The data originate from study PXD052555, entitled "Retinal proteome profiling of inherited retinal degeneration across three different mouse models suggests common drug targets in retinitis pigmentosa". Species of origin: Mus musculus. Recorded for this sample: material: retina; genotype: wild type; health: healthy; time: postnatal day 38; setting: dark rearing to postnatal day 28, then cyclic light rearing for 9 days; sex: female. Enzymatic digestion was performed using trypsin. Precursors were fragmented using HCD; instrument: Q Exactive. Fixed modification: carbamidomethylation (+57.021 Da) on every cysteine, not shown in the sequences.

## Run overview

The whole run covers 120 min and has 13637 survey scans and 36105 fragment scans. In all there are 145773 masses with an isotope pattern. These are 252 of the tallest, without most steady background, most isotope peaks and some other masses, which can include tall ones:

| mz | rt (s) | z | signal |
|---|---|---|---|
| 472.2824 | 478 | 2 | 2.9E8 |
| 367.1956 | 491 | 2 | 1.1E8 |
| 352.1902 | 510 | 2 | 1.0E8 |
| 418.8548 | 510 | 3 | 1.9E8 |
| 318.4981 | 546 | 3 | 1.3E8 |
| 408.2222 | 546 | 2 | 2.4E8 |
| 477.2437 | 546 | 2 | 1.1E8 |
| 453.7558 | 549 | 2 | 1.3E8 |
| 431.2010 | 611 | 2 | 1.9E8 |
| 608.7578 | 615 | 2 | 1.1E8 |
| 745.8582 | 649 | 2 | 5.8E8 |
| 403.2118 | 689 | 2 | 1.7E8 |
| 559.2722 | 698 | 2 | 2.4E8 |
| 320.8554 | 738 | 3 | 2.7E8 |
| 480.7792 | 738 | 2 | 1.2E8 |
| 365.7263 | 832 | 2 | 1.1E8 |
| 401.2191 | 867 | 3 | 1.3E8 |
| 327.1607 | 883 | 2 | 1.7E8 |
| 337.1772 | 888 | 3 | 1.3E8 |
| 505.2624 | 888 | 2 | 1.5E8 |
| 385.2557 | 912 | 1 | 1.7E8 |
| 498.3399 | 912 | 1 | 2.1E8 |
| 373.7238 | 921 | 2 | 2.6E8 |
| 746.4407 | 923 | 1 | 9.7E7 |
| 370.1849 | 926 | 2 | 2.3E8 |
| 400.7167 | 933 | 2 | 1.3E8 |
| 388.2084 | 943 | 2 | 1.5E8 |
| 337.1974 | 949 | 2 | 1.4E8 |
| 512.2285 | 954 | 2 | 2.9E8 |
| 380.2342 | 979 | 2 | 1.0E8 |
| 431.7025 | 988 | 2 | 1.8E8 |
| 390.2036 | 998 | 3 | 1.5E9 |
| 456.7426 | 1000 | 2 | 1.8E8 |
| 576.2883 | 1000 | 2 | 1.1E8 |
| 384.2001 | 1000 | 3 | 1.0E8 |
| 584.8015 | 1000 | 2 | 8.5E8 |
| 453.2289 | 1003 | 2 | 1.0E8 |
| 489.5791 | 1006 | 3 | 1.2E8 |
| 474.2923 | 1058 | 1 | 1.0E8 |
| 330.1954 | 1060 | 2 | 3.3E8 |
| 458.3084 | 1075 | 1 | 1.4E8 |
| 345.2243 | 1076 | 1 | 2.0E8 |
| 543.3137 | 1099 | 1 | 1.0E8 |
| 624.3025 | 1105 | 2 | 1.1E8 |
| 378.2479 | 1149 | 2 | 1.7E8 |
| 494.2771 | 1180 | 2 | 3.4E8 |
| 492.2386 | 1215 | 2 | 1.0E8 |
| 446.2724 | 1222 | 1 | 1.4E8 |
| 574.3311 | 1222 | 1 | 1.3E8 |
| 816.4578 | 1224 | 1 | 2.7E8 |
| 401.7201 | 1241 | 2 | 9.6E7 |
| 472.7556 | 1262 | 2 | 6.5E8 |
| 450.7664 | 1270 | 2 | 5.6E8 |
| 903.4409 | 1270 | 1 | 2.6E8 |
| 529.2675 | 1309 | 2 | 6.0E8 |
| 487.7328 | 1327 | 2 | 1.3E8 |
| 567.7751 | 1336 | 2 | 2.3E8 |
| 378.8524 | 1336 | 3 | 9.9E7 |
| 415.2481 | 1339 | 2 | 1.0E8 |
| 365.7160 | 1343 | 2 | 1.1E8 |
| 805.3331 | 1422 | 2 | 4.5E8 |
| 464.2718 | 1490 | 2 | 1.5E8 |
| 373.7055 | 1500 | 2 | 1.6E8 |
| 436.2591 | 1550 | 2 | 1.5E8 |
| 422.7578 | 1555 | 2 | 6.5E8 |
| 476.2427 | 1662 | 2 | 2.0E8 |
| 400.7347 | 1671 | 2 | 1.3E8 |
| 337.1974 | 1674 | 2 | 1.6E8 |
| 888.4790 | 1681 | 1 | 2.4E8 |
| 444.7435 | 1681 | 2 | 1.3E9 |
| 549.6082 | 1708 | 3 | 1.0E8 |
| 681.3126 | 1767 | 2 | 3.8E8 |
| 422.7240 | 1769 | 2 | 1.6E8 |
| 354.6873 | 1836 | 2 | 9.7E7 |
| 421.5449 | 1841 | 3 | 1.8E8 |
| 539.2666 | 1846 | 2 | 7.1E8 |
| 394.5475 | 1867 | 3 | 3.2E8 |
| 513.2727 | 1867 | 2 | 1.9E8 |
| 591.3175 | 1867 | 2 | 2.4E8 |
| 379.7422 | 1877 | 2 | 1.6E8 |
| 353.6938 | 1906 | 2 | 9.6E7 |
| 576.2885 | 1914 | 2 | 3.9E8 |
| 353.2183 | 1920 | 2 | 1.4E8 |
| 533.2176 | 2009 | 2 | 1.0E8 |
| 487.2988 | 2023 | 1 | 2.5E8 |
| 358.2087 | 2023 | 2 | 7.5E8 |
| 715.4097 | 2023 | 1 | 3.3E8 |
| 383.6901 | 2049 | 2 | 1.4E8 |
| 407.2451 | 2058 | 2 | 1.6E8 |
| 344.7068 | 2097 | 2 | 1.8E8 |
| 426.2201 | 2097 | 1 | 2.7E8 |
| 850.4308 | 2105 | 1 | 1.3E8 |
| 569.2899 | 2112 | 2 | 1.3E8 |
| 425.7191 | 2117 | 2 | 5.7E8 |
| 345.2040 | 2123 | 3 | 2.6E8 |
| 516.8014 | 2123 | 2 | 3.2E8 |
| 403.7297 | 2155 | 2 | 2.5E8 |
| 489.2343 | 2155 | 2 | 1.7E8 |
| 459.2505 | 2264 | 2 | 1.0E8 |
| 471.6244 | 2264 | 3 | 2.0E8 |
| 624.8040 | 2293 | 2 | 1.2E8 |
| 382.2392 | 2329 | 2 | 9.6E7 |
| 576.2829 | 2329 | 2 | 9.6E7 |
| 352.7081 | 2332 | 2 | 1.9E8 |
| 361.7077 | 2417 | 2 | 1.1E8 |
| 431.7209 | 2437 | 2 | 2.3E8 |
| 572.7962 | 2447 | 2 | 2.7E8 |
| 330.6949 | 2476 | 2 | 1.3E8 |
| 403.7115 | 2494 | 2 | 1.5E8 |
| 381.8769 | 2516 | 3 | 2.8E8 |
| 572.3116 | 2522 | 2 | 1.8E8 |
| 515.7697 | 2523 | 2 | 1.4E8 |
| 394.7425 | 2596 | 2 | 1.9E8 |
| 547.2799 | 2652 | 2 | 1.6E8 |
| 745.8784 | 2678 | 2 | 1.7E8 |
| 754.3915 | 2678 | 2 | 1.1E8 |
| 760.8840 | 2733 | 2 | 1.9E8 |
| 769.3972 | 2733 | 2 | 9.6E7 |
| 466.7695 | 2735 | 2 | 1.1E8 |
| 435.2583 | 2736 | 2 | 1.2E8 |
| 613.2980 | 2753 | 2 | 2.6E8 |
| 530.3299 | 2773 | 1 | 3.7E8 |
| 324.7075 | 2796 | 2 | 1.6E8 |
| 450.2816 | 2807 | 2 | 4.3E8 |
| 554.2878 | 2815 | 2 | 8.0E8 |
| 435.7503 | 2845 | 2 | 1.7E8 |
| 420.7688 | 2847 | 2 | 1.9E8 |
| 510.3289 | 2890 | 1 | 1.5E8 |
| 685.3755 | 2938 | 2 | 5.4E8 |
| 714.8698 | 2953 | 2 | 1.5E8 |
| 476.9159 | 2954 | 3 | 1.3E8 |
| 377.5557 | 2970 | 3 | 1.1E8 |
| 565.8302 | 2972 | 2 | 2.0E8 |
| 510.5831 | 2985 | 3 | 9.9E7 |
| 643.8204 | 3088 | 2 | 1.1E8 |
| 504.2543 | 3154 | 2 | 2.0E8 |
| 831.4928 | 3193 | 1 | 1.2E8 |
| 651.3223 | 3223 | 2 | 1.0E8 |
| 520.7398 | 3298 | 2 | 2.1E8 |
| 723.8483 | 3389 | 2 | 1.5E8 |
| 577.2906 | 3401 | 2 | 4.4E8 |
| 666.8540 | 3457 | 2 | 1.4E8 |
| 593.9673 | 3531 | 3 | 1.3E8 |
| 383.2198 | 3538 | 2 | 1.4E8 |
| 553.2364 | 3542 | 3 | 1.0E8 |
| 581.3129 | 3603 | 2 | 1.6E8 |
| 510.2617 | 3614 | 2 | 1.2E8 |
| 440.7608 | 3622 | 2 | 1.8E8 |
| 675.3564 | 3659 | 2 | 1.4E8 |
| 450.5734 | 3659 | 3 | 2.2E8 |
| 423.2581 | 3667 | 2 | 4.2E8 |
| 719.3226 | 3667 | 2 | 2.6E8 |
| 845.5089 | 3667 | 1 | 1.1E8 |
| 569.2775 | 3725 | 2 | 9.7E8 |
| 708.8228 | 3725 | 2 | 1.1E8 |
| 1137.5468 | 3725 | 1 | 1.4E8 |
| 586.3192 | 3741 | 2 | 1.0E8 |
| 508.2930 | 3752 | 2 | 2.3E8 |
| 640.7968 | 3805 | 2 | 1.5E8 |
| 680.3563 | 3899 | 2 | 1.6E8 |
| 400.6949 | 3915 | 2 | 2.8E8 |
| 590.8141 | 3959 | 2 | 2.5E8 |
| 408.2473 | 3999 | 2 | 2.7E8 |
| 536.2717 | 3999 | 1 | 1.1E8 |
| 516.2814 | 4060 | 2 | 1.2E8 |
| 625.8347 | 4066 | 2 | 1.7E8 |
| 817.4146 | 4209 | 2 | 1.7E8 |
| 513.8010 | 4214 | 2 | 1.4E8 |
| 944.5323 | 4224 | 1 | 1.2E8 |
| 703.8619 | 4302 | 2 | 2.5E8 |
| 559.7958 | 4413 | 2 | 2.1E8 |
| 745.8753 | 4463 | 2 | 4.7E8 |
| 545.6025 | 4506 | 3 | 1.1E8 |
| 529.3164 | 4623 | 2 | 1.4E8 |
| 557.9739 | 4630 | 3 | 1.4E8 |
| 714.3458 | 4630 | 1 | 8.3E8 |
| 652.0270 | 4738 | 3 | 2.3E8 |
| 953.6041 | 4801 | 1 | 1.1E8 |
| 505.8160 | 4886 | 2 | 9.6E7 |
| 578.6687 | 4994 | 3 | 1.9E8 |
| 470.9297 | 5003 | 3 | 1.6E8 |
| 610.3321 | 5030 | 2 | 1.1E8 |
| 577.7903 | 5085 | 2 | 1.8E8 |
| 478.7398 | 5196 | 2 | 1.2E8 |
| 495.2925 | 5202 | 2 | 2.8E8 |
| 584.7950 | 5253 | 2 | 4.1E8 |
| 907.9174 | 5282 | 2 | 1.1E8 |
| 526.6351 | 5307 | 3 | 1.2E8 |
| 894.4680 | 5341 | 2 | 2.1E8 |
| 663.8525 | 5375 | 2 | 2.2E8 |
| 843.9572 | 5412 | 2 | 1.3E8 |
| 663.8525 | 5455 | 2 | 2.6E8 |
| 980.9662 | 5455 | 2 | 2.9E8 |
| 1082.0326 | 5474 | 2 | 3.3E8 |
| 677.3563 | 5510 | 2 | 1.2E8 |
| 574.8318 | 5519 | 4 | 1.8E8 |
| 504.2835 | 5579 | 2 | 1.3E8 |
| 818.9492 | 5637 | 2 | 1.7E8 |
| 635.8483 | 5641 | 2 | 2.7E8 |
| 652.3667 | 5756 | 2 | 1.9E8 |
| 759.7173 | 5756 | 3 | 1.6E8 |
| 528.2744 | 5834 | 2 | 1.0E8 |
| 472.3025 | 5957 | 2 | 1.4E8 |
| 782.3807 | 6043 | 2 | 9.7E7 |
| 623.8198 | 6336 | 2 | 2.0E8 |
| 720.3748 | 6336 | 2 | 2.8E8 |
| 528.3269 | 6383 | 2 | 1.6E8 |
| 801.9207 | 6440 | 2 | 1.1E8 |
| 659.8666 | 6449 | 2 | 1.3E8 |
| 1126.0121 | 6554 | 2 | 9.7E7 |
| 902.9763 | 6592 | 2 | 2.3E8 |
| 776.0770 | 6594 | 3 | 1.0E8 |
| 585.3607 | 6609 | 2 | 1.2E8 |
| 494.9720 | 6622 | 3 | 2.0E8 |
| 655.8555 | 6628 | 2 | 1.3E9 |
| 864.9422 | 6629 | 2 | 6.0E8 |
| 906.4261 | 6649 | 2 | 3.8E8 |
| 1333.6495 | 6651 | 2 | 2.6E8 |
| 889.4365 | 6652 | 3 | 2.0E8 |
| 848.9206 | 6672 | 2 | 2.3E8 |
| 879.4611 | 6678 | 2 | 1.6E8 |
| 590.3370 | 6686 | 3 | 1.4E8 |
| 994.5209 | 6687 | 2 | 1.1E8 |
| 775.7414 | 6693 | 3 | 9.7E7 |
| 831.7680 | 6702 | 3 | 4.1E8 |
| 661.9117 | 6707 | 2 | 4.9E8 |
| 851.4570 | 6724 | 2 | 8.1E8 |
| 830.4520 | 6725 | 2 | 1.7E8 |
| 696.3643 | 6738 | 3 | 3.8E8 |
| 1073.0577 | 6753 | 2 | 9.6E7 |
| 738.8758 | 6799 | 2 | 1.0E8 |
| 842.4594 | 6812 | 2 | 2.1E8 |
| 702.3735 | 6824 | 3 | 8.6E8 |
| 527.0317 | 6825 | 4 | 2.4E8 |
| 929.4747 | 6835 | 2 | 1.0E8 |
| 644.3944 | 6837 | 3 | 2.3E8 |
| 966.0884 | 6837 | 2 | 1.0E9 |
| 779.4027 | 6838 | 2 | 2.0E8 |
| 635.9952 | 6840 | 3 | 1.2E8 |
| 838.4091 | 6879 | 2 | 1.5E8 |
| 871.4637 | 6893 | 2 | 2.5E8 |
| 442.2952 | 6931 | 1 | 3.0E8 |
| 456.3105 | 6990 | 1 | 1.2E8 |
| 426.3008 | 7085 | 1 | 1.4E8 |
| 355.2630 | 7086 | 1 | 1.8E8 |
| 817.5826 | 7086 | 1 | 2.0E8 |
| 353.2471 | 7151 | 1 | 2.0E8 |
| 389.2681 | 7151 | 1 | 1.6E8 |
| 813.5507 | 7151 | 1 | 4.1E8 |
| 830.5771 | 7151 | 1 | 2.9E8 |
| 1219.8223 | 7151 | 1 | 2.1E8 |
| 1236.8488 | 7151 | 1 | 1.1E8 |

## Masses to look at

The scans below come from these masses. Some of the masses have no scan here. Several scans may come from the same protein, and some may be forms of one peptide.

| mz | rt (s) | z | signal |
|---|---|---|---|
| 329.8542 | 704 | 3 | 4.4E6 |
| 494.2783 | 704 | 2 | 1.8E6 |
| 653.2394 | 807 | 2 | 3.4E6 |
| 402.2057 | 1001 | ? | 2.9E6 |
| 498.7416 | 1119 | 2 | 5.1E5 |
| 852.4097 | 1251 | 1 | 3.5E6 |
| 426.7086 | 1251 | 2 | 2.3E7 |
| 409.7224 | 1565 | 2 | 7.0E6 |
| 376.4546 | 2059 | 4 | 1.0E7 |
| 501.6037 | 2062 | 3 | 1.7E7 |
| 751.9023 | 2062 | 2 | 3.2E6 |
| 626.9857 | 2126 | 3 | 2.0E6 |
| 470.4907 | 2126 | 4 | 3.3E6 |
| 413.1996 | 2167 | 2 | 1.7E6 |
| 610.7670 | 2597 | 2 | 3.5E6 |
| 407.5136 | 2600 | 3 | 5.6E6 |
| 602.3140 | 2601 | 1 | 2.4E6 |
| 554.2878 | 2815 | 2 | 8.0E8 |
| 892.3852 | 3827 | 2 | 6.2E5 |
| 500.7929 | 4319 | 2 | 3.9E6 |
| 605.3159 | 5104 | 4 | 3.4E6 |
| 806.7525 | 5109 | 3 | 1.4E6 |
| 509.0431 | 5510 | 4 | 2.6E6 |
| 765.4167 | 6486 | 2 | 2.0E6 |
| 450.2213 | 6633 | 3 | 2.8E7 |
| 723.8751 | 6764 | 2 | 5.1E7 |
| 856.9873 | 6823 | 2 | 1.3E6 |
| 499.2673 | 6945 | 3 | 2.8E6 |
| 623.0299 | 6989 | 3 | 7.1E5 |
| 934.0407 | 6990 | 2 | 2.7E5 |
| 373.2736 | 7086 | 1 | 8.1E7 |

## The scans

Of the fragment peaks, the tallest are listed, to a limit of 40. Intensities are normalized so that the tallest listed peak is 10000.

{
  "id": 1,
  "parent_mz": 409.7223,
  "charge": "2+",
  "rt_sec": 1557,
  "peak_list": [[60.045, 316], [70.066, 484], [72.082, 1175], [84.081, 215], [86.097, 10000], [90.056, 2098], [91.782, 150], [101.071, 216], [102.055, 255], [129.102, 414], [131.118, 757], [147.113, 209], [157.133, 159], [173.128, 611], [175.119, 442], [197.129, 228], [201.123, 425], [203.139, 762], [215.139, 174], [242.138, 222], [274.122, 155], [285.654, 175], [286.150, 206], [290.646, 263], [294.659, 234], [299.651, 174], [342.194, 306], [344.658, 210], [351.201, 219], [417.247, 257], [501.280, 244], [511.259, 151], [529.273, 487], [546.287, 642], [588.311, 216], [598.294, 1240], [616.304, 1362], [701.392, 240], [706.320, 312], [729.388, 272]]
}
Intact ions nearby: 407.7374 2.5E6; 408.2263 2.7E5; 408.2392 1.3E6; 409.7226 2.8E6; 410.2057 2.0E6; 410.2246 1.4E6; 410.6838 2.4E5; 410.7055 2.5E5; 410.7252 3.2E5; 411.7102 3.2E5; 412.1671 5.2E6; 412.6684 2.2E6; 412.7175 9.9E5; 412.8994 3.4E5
Assignment: ERSGVSLA - 95%
Peak identities:
90.06 y1+
203.14 y2+
286.15 b2+
529.27 b5+
616.30 b6+
729.39 b7+
511.26 b5-H2O+
598.29 b6-H2O+
299.65 b6-H2O++
102.06 a1+
501.28 a5+
588.31 a6+
701.39 a7+
173.13 internal SL-CO
201.12 internal SL
60.05 imm. S
72.08 imm. V
86.10 imm. L/I

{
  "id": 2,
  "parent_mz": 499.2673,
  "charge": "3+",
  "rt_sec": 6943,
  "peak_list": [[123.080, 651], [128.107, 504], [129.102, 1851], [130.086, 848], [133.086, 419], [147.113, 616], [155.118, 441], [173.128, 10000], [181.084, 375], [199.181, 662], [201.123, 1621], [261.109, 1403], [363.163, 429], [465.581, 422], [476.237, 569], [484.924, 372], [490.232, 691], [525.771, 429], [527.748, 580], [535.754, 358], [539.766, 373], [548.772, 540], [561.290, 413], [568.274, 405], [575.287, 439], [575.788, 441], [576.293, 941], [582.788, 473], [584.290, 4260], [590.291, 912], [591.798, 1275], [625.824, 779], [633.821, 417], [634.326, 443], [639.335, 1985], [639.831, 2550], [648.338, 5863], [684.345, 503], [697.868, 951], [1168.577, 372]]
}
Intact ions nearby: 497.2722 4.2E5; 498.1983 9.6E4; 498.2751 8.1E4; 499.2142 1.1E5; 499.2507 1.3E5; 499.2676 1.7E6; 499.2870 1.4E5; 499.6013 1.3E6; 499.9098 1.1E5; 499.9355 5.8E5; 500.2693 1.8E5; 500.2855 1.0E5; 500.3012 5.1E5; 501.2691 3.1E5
Assignment: TVLIMELINNVAK with a calcium ion in place of two protons (+37.947 Da) (unlocalised) - 40%
Peak identities:
147.11 y1+
591.80 y10++
648.34 y11++
697.87 y12++
465.58 y12+++
201.12 b2+
129.10 y1-H2O+
130.09 y1-NH3+
582.79 y10-H2O++
639.34 y11-H2O++
639.83 y11-NH3++
173.13 a2+

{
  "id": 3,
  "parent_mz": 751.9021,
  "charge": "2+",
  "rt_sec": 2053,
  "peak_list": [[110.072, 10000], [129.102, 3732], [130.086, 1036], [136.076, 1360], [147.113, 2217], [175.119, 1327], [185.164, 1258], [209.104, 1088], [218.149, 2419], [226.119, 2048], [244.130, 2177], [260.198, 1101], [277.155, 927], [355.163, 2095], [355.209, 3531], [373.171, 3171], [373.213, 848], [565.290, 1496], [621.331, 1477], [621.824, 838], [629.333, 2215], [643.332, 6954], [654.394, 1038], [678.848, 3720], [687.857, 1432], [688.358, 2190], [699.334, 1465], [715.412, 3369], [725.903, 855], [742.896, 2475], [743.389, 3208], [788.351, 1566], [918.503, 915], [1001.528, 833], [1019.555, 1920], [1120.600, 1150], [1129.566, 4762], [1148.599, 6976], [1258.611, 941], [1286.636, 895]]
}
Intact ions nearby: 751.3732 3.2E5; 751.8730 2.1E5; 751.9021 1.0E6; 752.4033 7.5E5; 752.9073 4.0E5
Assignment: VIRDAVTYTEHAK - 99%
Peak identities:
147.11 y1+
218.15 y2+
355.21 y3+
654.39 b6+
918.50 b8+
1019.56 b9+
1148.60 b10+
643.33 b11++
678.85 b12++
129.10 y1-H2O+
130.09 y1-NH3+
185.16 a2+
1120.60 a10+
742.90 precursor-H2O++
743.39 precursor-NH3++
209.10 internal HA
110.07 imm. H
136.08 imm. Y

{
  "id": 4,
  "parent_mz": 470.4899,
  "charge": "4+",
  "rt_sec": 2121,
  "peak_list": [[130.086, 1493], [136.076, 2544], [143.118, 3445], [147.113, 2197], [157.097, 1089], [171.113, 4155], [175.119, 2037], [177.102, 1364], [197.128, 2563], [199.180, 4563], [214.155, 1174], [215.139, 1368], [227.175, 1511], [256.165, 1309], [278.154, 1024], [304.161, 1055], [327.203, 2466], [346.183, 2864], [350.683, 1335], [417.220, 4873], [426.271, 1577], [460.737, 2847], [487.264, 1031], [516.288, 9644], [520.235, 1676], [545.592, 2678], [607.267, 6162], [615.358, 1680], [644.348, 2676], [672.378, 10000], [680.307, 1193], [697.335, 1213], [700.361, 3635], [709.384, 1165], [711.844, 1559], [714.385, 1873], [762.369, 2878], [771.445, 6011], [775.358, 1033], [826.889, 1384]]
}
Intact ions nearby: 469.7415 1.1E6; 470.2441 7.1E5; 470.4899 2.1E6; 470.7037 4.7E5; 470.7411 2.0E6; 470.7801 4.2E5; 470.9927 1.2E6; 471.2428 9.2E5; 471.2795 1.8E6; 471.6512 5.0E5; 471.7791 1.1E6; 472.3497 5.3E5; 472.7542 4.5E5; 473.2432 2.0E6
Assignment: LLETTDRPDGHQNNLR - 90%
Peak identities:
175.12 y1+
516.29 y4+
644.35 y5+
711.84 y12++
762.37 y13++
826.89 y14++
227.18 b2+
199.18 a2+
Likely also present: AVVGVVAGGGR, 2+, precursor 471.28. Ions: b2+ 171.11, b4+ 327.20, y4+ 346.18, y5+ 417.22, b5+ 426.27, y7+ 615.36, y8+ 672.38, y9+ 771.45

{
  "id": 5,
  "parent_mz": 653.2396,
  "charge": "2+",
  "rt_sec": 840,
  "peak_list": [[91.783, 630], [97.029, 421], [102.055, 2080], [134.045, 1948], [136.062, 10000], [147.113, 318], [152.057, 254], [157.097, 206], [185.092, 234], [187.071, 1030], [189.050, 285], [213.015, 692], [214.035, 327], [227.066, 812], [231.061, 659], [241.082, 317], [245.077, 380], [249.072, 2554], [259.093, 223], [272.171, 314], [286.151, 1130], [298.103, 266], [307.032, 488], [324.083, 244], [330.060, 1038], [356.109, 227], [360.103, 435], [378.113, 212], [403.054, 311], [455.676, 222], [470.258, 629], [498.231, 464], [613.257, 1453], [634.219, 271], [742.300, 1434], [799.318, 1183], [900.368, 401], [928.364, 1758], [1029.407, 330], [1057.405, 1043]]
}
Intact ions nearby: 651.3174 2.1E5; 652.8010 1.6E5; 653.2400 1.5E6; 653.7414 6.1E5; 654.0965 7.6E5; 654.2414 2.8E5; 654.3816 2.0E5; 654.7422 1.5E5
Assignment: REPDDEGEEDD - 99%
Peak identities:
134.05 y1+
249.07 y2+
378.11 y3+
286.15 b2+
498.23 b4+
613.26 b5+
742.30 b6+
799.32 b7+
928.36 b8+
1057.41 b9+
231.06 y2-H2O+
360.10 y3-H2O+
455.68 b8-H2O++
900.37 a8+
1029.41 a9+
102.06 imm. E

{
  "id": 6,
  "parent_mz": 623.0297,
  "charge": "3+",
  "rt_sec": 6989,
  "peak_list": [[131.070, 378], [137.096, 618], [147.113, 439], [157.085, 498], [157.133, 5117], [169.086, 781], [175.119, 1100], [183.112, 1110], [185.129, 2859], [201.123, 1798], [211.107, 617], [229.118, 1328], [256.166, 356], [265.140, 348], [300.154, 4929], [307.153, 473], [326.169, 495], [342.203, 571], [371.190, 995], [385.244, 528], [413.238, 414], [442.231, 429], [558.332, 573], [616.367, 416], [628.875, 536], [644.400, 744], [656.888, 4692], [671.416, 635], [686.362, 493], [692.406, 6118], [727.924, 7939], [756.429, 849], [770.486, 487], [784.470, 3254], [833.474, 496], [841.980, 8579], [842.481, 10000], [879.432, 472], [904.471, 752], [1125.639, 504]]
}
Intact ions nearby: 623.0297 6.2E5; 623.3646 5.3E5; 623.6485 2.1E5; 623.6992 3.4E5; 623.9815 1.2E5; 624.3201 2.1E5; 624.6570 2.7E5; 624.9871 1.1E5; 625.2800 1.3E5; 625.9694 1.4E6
Assignment: ALDLAAGITRDVLQALAR - 99%
Peak identities:
175.12 y1+
558.33 y5+
671.42 y6+
770.49 y7+
656.89 y12++
692.41 y13++
727.92 y14++
784.47 y15++
841.98 y16++
185.13 b2+
300.15 b3+
413.24 b4+
1125.64 y10-NH3+
157.13 a2+
385.24 a4+
201.12 internal LD-CO
229.12 internal LD
256.17 internal LAA
342.20 internal LDL
371.19 internal DLAA
842.48 y16++ iso1

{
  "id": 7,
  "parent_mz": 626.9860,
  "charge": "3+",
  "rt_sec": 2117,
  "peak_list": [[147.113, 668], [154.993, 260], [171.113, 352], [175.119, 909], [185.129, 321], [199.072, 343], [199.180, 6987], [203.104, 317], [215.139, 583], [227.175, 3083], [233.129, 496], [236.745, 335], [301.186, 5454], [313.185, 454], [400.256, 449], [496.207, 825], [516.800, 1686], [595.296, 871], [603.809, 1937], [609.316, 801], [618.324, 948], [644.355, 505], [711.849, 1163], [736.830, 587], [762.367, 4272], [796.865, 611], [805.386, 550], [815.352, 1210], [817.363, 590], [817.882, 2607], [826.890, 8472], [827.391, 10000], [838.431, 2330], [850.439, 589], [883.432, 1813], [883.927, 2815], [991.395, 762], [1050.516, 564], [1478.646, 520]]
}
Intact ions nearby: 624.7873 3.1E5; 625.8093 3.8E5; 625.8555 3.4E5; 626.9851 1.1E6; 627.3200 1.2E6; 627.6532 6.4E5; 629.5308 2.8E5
Same neutral mass as scan 4, in a different charge state and at about the same time. Recurring here: that scan's b2+, y1+, y5+, y12++, y13++ and y14++.
Assignment: LLETTDRPDGHQNNLR - 99%
Peak identities:
175.12 y1+
644.36 y5+
838.43 y7+
1050.52 y9+
603.81 y10++
711.85 y12++
762.37 y13++
826.89 y14++
883.43 y15++
227.18 b2+
595.30 y10-NH3++
817.88 y14-H2O++
199.18 a2+
203.10 internal TT
827.39 y14++ iso1
883.93 y15++ iso1

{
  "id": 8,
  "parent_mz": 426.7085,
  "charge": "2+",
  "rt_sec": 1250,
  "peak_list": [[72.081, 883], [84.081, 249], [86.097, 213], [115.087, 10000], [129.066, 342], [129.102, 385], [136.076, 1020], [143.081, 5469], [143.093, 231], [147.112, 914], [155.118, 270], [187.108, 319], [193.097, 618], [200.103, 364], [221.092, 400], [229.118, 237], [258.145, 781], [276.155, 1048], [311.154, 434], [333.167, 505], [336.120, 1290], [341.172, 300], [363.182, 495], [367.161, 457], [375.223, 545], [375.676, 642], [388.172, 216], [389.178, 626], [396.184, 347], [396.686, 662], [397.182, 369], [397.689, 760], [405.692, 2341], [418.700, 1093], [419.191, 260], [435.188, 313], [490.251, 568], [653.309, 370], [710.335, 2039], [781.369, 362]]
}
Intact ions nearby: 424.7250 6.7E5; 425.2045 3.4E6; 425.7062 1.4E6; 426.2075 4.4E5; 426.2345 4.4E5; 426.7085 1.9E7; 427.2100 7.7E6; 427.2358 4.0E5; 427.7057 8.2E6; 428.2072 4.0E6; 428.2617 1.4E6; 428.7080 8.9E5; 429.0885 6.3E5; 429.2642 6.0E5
Assignment: AAGYDVEK - 99%
Peak identities:
147.11 y1+
276.16 y2+
375.22 y3+
490.25 y4+
653.31 y5+
710.34 y6+
781.37 y7+
143.08 b2+
200.10 b3+
129.10 y1-H2O+
258.15 y2-H2O+
115.09 a2+
129.07 internal AG
193.10 internal GY-CO
221.09 internal GY
229.12 internal VE
336.12 internal GYD
435.19 internal GYDV
72.08 imm. V
84.08 imm. K-NH3
136.08 imm. Y

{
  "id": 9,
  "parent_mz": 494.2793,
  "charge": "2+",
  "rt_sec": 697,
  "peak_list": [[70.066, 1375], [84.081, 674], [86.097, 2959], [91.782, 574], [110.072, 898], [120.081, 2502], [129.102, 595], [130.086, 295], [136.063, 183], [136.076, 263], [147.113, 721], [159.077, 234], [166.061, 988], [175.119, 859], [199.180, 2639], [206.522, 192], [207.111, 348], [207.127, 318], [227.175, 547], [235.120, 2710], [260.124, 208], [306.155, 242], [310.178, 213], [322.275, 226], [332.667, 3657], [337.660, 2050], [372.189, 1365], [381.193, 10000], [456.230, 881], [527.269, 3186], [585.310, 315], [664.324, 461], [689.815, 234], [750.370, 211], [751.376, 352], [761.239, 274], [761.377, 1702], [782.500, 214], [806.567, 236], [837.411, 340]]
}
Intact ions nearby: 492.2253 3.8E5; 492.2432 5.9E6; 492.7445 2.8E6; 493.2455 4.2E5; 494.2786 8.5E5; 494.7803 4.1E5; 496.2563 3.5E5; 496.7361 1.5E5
Assignment: LIPHAGSHR - 99%
Peak identities:
175.12 y1+
456.23 y4+
527.27 y5+
664.32 y6+
332.67 y6++
761.38 y7+
381.19 y7++
227.18 b2+
372.19 y7-H2O++
199.18 a2+
235.12 internal PH
306.16 internal PHA
70.07 imm. P
86.10 imm. L/I
110.07 imm. H

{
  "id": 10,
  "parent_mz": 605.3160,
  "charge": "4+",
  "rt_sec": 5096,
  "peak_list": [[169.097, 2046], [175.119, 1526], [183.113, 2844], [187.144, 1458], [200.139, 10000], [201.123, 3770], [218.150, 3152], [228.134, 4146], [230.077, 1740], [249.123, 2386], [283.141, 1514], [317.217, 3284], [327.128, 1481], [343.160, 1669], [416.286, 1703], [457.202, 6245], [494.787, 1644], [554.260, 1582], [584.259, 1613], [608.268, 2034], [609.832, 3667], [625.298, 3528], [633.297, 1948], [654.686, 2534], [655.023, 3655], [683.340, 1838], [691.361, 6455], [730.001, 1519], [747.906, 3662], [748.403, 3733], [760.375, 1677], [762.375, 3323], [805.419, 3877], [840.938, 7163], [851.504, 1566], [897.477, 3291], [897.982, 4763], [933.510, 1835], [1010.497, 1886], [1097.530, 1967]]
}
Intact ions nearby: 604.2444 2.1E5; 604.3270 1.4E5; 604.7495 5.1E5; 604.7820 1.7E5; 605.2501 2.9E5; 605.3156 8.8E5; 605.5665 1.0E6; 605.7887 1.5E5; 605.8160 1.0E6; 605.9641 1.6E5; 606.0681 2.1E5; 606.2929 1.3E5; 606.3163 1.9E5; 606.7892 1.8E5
Assignment: NIDNPAIADIYTEHAHQVVVAK - 99%
Peak identities:
218.15 y2+
317.22 y3+
416.29 y4+
851.50 y8+
494.79 y9++
609.83 y11++
691.36 y12++
747.91 y13++
805.42 y14++
840.94 y15++
897.48 y16++
654.69 y18+++
228.13 b2+
343.16 b3+
457.20 b4+
554.26 b5+
625.30 b6+
201.12 y2-NH3+
608.27 b6-NH3+
200.14 a2+
169.10 internal PA
230.08 internal DN
283.14 internal NPA
327.13 internal DNP
655.02 y18+++ iso1
748.40 y13++ iso1
897.98 y16++ iso1

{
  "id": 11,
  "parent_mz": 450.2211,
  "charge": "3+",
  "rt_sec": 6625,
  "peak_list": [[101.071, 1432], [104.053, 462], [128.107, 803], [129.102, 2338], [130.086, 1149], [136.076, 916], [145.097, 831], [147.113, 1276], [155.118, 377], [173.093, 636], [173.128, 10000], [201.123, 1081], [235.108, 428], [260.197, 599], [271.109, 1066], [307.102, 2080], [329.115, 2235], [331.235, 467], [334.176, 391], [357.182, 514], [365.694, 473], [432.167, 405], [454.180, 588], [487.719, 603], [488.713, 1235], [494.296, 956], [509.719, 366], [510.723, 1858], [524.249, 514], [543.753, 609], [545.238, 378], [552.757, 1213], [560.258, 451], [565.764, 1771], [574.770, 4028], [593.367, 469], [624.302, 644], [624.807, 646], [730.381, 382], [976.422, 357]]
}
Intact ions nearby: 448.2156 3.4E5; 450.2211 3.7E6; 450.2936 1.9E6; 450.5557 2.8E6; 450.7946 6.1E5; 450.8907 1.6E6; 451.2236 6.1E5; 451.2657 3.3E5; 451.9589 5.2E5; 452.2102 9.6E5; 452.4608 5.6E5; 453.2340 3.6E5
Assignment: unknown

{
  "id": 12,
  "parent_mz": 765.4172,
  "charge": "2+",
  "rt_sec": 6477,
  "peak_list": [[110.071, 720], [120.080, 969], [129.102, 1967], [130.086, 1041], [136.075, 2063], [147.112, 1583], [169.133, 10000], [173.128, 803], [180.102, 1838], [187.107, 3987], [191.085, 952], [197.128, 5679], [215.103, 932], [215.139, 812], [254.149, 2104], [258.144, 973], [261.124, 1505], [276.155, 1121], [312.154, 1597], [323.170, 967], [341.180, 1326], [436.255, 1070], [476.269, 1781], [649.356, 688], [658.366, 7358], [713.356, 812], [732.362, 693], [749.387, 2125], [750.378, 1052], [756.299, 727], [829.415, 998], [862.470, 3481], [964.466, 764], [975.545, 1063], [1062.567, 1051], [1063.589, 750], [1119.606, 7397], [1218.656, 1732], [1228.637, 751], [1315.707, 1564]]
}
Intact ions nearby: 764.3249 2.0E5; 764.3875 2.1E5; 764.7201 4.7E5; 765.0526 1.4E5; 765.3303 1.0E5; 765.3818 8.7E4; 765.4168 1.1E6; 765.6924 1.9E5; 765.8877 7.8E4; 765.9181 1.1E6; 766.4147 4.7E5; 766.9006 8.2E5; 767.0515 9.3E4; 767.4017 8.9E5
Assignment: DVPVGSIICITVEK - 90%
Peak identities:
147.11 y1+
276.16 y2+
476.27 y4+
749.39 y6+
862.47 y7+
975.55 y8+
1062.57 y9+
1119.61 y10+
1218.66 y11+
1315.71 y12+
658.37 y12++
215.10 b2+
312.15 b3+
129.10 y1-H2O+
130.09 y1-NH3+
258.14 y2-H2O+
732.36 y6-NH3+
649.36 y12-H2O++
187.11 a2+
169.13 internal VP-CO
197.13 internal VP
215.14 internal IT
254.15 internal PVG
341.18 internal PVGS

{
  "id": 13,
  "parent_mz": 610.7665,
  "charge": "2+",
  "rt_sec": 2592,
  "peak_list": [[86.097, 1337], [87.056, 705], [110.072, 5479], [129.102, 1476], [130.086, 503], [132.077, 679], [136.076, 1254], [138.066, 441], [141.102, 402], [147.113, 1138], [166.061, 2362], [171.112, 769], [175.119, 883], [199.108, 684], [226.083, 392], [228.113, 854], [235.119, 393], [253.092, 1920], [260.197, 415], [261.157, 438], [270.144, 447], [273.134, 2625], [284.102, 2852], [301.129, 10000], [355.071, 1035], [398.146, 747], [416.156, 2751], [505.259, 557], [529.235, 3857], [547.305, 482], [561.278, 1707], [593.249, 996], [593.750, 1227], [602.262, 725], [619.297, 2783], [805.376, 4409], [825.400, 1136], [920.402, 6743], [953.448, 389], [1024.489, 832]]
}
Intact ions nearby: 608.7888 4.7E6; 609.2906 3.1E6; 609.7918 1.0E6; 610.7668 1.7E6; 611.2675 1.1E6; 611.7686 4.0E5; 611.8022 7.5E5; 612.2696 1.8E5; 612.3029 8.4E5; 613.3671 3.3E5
Assignment: YHDWGAMNAR - 99%
Peak identities:
175.12 y1+
619.30 y6+
805.38 y7+
920.40 y8+
529.24 y9++
301.13 b2+
416.16 b3+
398.15 b3-H2O+
273.13 a2+
253.09 internal HD
87.06 imm. N
110.07 imm. H
136.08 imm. Y

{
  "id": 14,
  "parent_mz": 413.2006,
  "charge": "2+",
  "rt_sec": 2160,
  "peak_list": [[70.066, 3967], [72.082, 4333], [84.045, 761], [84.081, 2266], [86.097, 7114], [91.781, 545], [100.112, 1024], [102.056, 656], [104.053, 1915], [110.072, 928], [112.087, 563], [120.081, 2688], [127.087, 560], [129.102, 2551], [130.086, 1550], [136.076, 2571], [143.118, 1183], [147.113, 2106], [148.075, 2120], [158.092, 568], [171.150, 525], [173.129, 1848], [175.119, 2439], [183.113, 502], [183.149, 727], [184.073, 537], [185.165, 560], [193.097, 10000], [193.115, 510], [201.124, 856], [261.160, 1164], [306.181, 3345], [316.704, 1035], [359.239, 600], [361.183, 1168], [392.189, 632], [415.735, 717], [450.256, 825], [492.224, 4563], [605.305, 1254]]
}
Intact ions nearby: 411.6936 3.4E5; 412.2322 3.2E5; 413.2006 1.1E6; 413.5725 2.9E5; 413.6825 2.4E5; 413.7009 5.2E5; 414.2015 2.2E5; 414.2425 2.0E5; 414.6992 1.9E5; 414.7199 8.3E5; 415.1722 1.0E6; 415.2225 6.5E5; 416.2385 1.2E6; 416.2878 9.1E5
Assignment: no peptide assigned

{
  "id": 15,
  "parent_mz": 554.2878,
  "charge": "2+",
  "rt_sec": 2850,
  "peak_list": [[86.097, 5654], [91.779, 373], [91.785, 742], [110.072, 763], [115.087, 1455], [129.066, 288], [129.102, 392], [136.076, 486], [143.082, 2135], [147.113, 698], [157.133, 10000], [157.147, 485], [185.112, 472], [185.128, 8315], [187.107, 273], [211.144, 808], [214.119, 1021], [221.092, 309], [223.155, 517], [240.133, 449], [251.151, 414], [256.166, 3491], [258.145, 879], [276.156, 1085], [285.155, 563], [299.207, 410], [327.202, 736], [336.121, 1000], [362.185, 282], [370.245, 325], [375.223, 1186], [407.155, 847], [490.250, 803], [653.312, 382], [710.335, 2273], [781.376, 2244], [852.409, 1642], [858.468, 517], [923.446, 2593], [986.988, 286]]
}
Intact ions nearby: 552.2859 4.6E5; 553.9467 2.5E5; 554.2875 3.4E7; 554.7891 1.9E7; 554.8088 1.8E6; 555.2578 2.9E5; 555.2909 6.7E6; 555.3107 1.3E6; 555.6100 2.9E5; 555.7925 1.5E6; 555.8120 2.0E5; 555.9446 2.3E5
Against scan 8, this peptide measures about 255.16 Da heavier. Recurring here: that scan's y1+, y2+, y3+, y4+, y5+, y6+ and y7+.
Assignment: ALAAAGYDVEK - 99%
Peak identities:
147.11 y1+
276.16 y2+
375.22 y3+
490.25 y4+
653.31 y5+
710.34 y6+
781.38 y7+
852.41 y8+
923.45 y9+
185.13 b2+
256.17 b3+
327.20 b4+
129.10 y1-H2O+
258.15 y2-H2O+
157.13 a2+
299.21 a4+
115.09 internal AA-CO
129.07 internal AG
143.08 internal AA
214.12 internal AAA
221.09 internal GY
336.12 internal GYD
407.16 internal AGYD
86.10 imm. L/I
136.08 imm. Y

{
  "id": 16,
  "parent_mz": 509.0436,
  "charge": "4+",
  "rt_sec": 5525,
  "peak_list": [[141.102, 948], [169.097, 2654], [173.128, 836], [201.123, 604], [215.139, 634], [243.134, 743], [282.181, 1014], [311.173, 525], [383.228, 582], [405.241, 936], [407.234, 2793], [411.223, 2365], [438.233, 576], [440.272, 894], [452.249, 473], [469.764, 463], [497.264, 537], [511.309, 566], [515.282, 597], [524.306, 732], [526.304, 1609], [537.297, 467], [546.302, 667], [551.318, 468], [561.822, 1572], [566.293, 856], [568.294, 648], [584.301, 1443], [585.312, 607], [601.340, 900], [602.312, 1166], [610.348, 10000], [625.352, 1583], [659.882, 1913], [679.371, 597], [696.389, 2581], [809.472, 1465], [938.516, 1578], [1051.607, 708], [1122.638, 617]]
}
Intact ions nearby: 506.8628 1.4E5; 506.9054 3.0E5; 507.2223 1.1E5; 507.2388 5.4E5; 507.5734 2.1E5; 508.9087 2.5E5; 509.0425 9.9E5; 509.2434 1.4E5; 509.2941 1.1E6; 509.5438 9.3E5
Assignment: not identified

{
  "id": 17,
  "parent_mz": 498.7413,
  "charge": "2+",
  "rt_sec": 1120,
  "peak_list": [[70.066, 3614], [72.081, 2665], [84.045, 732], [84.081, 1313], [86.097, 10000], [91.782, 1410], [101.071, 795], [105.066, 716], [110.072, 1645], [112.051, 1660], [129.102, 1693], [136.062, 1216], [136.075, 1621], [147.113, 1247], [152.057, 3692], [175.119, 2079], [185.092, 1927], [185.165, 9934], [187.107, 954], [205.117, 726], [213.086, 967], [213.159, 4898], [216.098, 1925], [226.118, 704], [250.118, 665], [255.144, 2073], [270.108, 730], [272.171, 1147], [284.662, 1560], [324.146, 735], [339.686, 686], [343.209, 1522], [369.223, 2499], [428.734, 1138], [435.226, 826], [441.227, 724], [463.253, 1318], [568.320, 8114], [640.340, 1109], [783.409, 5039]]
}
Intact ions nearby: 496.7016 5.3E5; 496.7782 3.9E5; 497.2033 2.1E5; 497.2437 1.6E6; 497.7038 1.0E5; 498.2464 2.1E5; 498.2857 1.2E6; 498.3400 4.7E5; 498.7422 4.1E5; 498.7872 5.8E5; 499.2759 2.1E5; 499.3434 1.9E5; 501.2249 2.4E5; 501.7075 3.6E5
Assignment: DPGSAAEPPR - 99%
Peak identities:
175.12 y1+
272.17 y2+
369.22 y3+
640.34 y6+
441.23 y9++
213.09 b2+
270.11 b3+
255.14 y2-NH3+
185.09 a2+
70.07 imm. P
84.05 imm. E-H2O

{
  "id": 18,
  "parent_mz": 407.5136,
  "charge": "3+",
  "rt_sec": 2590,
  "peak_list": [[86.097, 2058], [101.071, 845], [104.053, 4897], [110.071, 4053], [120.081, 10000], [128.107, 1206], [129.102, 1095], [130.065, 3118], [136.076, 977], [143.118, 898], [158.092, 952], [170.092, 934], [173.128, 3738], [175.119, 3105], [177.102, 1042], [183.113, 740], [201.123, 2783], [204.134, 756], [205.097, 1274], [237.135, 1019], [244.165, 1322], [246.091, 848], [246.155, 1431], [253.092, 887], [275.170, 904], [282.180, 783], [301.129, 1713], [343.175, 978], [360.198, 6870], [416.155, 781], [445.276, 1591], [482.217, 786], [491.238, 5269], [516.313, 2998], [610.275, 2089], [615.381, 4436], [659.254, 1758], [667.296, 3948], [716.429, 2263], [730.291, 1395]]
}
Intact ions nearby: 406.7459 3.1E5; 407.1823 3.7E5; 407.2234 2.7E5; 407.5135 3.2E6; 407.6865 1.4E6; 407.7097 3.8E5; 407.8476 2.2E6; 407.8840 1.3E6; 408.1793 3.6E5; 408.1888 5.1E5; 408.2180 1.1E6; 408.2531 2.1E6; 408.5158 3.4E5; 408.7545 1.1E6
Same neutral mass as scan 13, in a different charge state and at about the same time. Recurring here: that scan's b2+, b3+ and y1+.
Assignment: YHDWGAMNAR - 99%
Peak identities:
175.12 y1+
246.16 y2+
360.20 y3+
491.24 y4+
301.13 b2+
416.16 b3+
659.25 b5+
730.29 b6+
158.09 y1-NH3+
343.18 y3-NH3+
104.05 imm. M
110.07 imm. H
136.08 imm. Y
Likely also present: VTVAGLAGK, 2+, precursor 408.25. Ions: b2+ 201.12, y2+ 204.13, y3+ 275.17, y5+ 445.28, y6+ 516.31, y7+ 615.38, y8+ 716.43

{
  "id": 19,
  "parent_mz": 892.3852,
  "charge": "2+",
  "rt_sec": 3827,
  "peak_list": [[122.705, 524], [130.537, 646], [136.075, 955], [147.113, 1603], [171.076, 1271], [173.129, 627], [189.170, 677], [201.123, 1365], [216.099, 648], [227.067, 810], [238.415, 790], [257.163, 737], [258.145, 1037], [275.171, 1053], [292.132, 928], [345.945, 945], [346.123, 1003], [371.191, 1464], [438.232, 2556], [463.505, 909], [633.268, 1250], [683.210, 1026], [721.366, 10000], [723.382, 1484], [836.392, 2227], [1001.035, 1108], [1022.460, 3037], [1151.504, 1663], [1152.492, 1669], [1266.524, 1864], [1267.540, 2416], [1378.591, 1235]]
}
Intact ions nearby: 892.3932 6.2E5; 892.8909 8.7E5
Assignment: no peptide assigned

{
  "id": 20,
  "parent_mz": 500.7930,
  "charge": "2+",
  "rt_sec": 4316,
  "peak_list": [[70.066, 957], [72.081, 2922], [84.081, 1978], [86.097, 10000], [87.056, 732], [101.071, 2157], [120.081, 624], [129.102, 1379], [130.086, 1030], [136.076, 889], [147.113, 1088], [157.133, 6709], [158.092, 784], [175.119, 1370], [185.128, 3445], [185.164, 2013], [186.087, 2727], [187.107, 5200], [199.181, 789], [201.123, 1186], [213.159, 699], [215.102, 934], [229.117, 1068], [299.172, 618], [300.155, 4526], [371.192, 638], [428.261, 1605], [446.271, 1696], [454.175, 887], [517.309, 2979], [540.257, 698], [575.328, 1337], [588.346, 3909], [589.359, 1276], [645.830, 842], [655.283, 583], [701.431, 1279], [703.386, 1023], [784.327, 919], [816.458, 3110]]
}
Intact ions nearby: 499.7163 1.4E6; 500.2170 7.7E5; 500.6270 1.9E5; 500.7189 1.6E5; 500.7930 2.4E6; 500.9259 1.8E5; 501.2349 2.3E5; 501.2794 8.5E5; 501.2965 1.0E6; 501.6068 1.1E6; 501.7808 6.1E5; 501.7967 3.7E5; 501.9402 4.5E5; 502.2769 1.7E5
Relative to scan 6, the neutral mass is about 866.50 Da lighter. The peaks in common include that scan's b2+, b3+ and y1+.
Assignment: ALDLAAGITR - 99%
Peak identities:
175.12 y1+
446.27 y4+
517.31 y5+
588.35 y6+
701.43 y7+
816.46 y8+
185.13 b2+
300.16 b3+
158.09 y1-NH3+
428.26 y4-H2O+
157.13 a2+
201.12 internal LD-CO
229.12 internal LD
371.19 internal DLAA
86.10 imm. L/I

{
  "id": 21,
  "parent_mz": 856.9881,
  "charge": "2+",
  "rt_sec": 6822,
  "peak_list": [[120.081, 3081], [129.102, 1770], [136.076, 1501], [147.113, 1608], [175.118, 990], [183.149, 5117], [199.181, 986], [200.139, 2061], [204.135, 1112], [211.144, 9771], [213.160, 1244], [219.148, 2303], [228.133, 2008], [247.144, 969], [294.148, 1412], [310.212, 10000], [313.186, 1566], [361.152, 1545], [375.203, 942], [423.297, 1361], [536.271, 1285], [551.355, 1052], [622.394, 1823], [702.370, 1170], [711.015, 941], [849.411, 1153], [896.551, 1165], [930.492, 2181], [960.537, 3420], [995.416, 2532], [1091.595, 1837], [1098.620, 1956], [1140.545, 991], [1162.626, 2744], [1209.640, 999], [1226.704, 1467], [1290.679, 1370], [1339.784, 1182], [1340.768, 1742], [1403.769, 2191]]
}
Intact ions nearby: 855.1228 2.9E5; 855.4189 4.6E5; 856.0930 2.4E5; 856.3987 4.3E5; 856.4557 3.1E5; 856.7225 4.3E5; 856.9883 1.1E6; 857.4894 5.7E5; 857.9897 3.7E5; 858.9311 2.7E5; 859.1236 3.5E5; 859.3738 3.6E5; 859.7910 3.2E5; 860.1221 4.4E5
Assignment: PLVIQAMPTLIELM(ox)K - 99%
Peak identities:
147.11 y1+
294.15 y2+
536.27 y4+
960.54 y8+
1162.63 y10+
1290.68 y11+
1403.77 y12+
211.14 b2+
310.21 b3+
423.30 b4+
551.36 b5+
622.39 b6+
129.10 y1-H2O+
896.55 y8-CH4SO+
1098.62 y10-CH4SO+
183.15 a2+
213.16 internal LV
313.19 internal IQA

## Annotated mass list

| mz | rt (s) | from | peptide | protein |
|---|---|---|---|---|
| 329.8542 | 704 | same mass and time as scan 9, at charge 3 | LIPHAGSHR | Crygd (or a close relative) |
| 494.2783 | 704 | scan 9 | LIPHAGSHR | Crygd (or a close relative) |
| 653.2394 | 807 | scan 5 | REPDDEGEEDD | Anp32a |
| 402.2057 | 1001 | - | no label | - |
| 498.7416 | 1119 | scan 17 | DPGSAAEPPR | Scaf4 |
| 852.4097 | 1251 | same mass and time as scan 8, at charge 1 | AAGYDVEK | H1-2 (or a close relative) |
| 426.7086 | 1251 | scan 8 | AAGYDVEK | H1-2 (or a close relative) |
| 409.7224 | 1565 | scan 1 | ERSGVSLA | H1-2 (or a close relative) |
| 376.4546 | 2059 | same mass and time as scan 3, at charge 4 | VIRDAVTYTEHAK | H4c1 |
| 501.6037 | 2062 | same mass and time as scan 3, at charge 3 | VIRDAVTYTEHAK | H4c1 |
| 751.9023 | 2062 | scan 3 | VIRDAVTYTEHAK | H4c1 |
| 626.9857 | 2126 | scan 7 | LLETTDRPDGHQNNLR | Kpnb1 |
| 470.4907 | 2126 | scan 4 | LLETTDRPDGHQNNLR | Kpnb1 |
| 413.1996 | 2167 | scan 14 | no label | - |
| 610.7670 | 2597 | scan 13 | YHDWGAMNAR | Crygd (or a close relative) |
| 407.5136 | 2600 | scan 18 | YHDWGAMNAR | Crygd (or a close relative) |
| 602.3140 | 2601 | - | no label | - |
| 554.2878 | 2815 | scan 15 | ALAAAGYDVEK | H1-2 (or a close relative) |
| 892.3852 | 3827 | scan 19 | no label | - |
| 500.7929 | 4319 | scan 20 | ALDLAAGITR | Reep6 |
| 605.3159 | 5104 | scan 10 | NIDNPAIADIYTEHAHQVVVAK | Wdr1 |
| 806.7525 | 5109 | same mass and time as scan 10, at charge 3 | NIDNPAIADIYTEHAHQVVVAK | Wdr1 |
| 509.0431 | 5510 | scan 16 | no label | - |
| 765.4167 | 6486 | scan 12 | DVPVGSIICITVEK | Dlat |
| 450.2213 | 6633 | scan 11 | no label | - |
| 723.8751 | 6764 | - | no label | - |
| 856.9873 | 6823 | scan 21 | PLVIQAMPTLIELM(ox)K | Kpnb1 |
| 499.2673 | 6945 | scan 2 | TVLIMELINNVAK with a calcium ion in place of two protons (+37.947 Da) (unlocalised) (only a guess) | Atp5f1b, if the peptide is right |
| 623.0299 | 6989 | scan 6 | ALDLAAGITRDVLQALAR | Reep6 |
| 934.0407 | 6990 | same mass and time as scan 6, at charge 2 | ALDLAAGITRDVLQALAR | Reep6 |
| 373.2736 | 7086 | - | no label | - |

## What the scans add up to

- Scans 1, 8 and 15: 3 peptides of Histone H1.2 (H1-2, P15864). These scans cover residues 53-60 and 65-75 of its 212 residues. Each could also come from a close relative.
- Scans 4, 7 and 21: 2 peptides of Importin subunit beta-1 (Kpnb1, P70168). These scans cover residues 404-418 and 510-525 of its 876 residues.
- Scans 6 and 20: 2 peptides of Receptor expression-enhancing protein 6 (Reep6, Q9JM62). These scans cover residues 162-179 of its 201 residues.
- Scans 9, 13 and 18: 2 peptides of Gamma-crystallin D (Crygd, P04342). These scans cover residues 81-89 and 154-163 of its 174 residues. Each could also come from a close relative.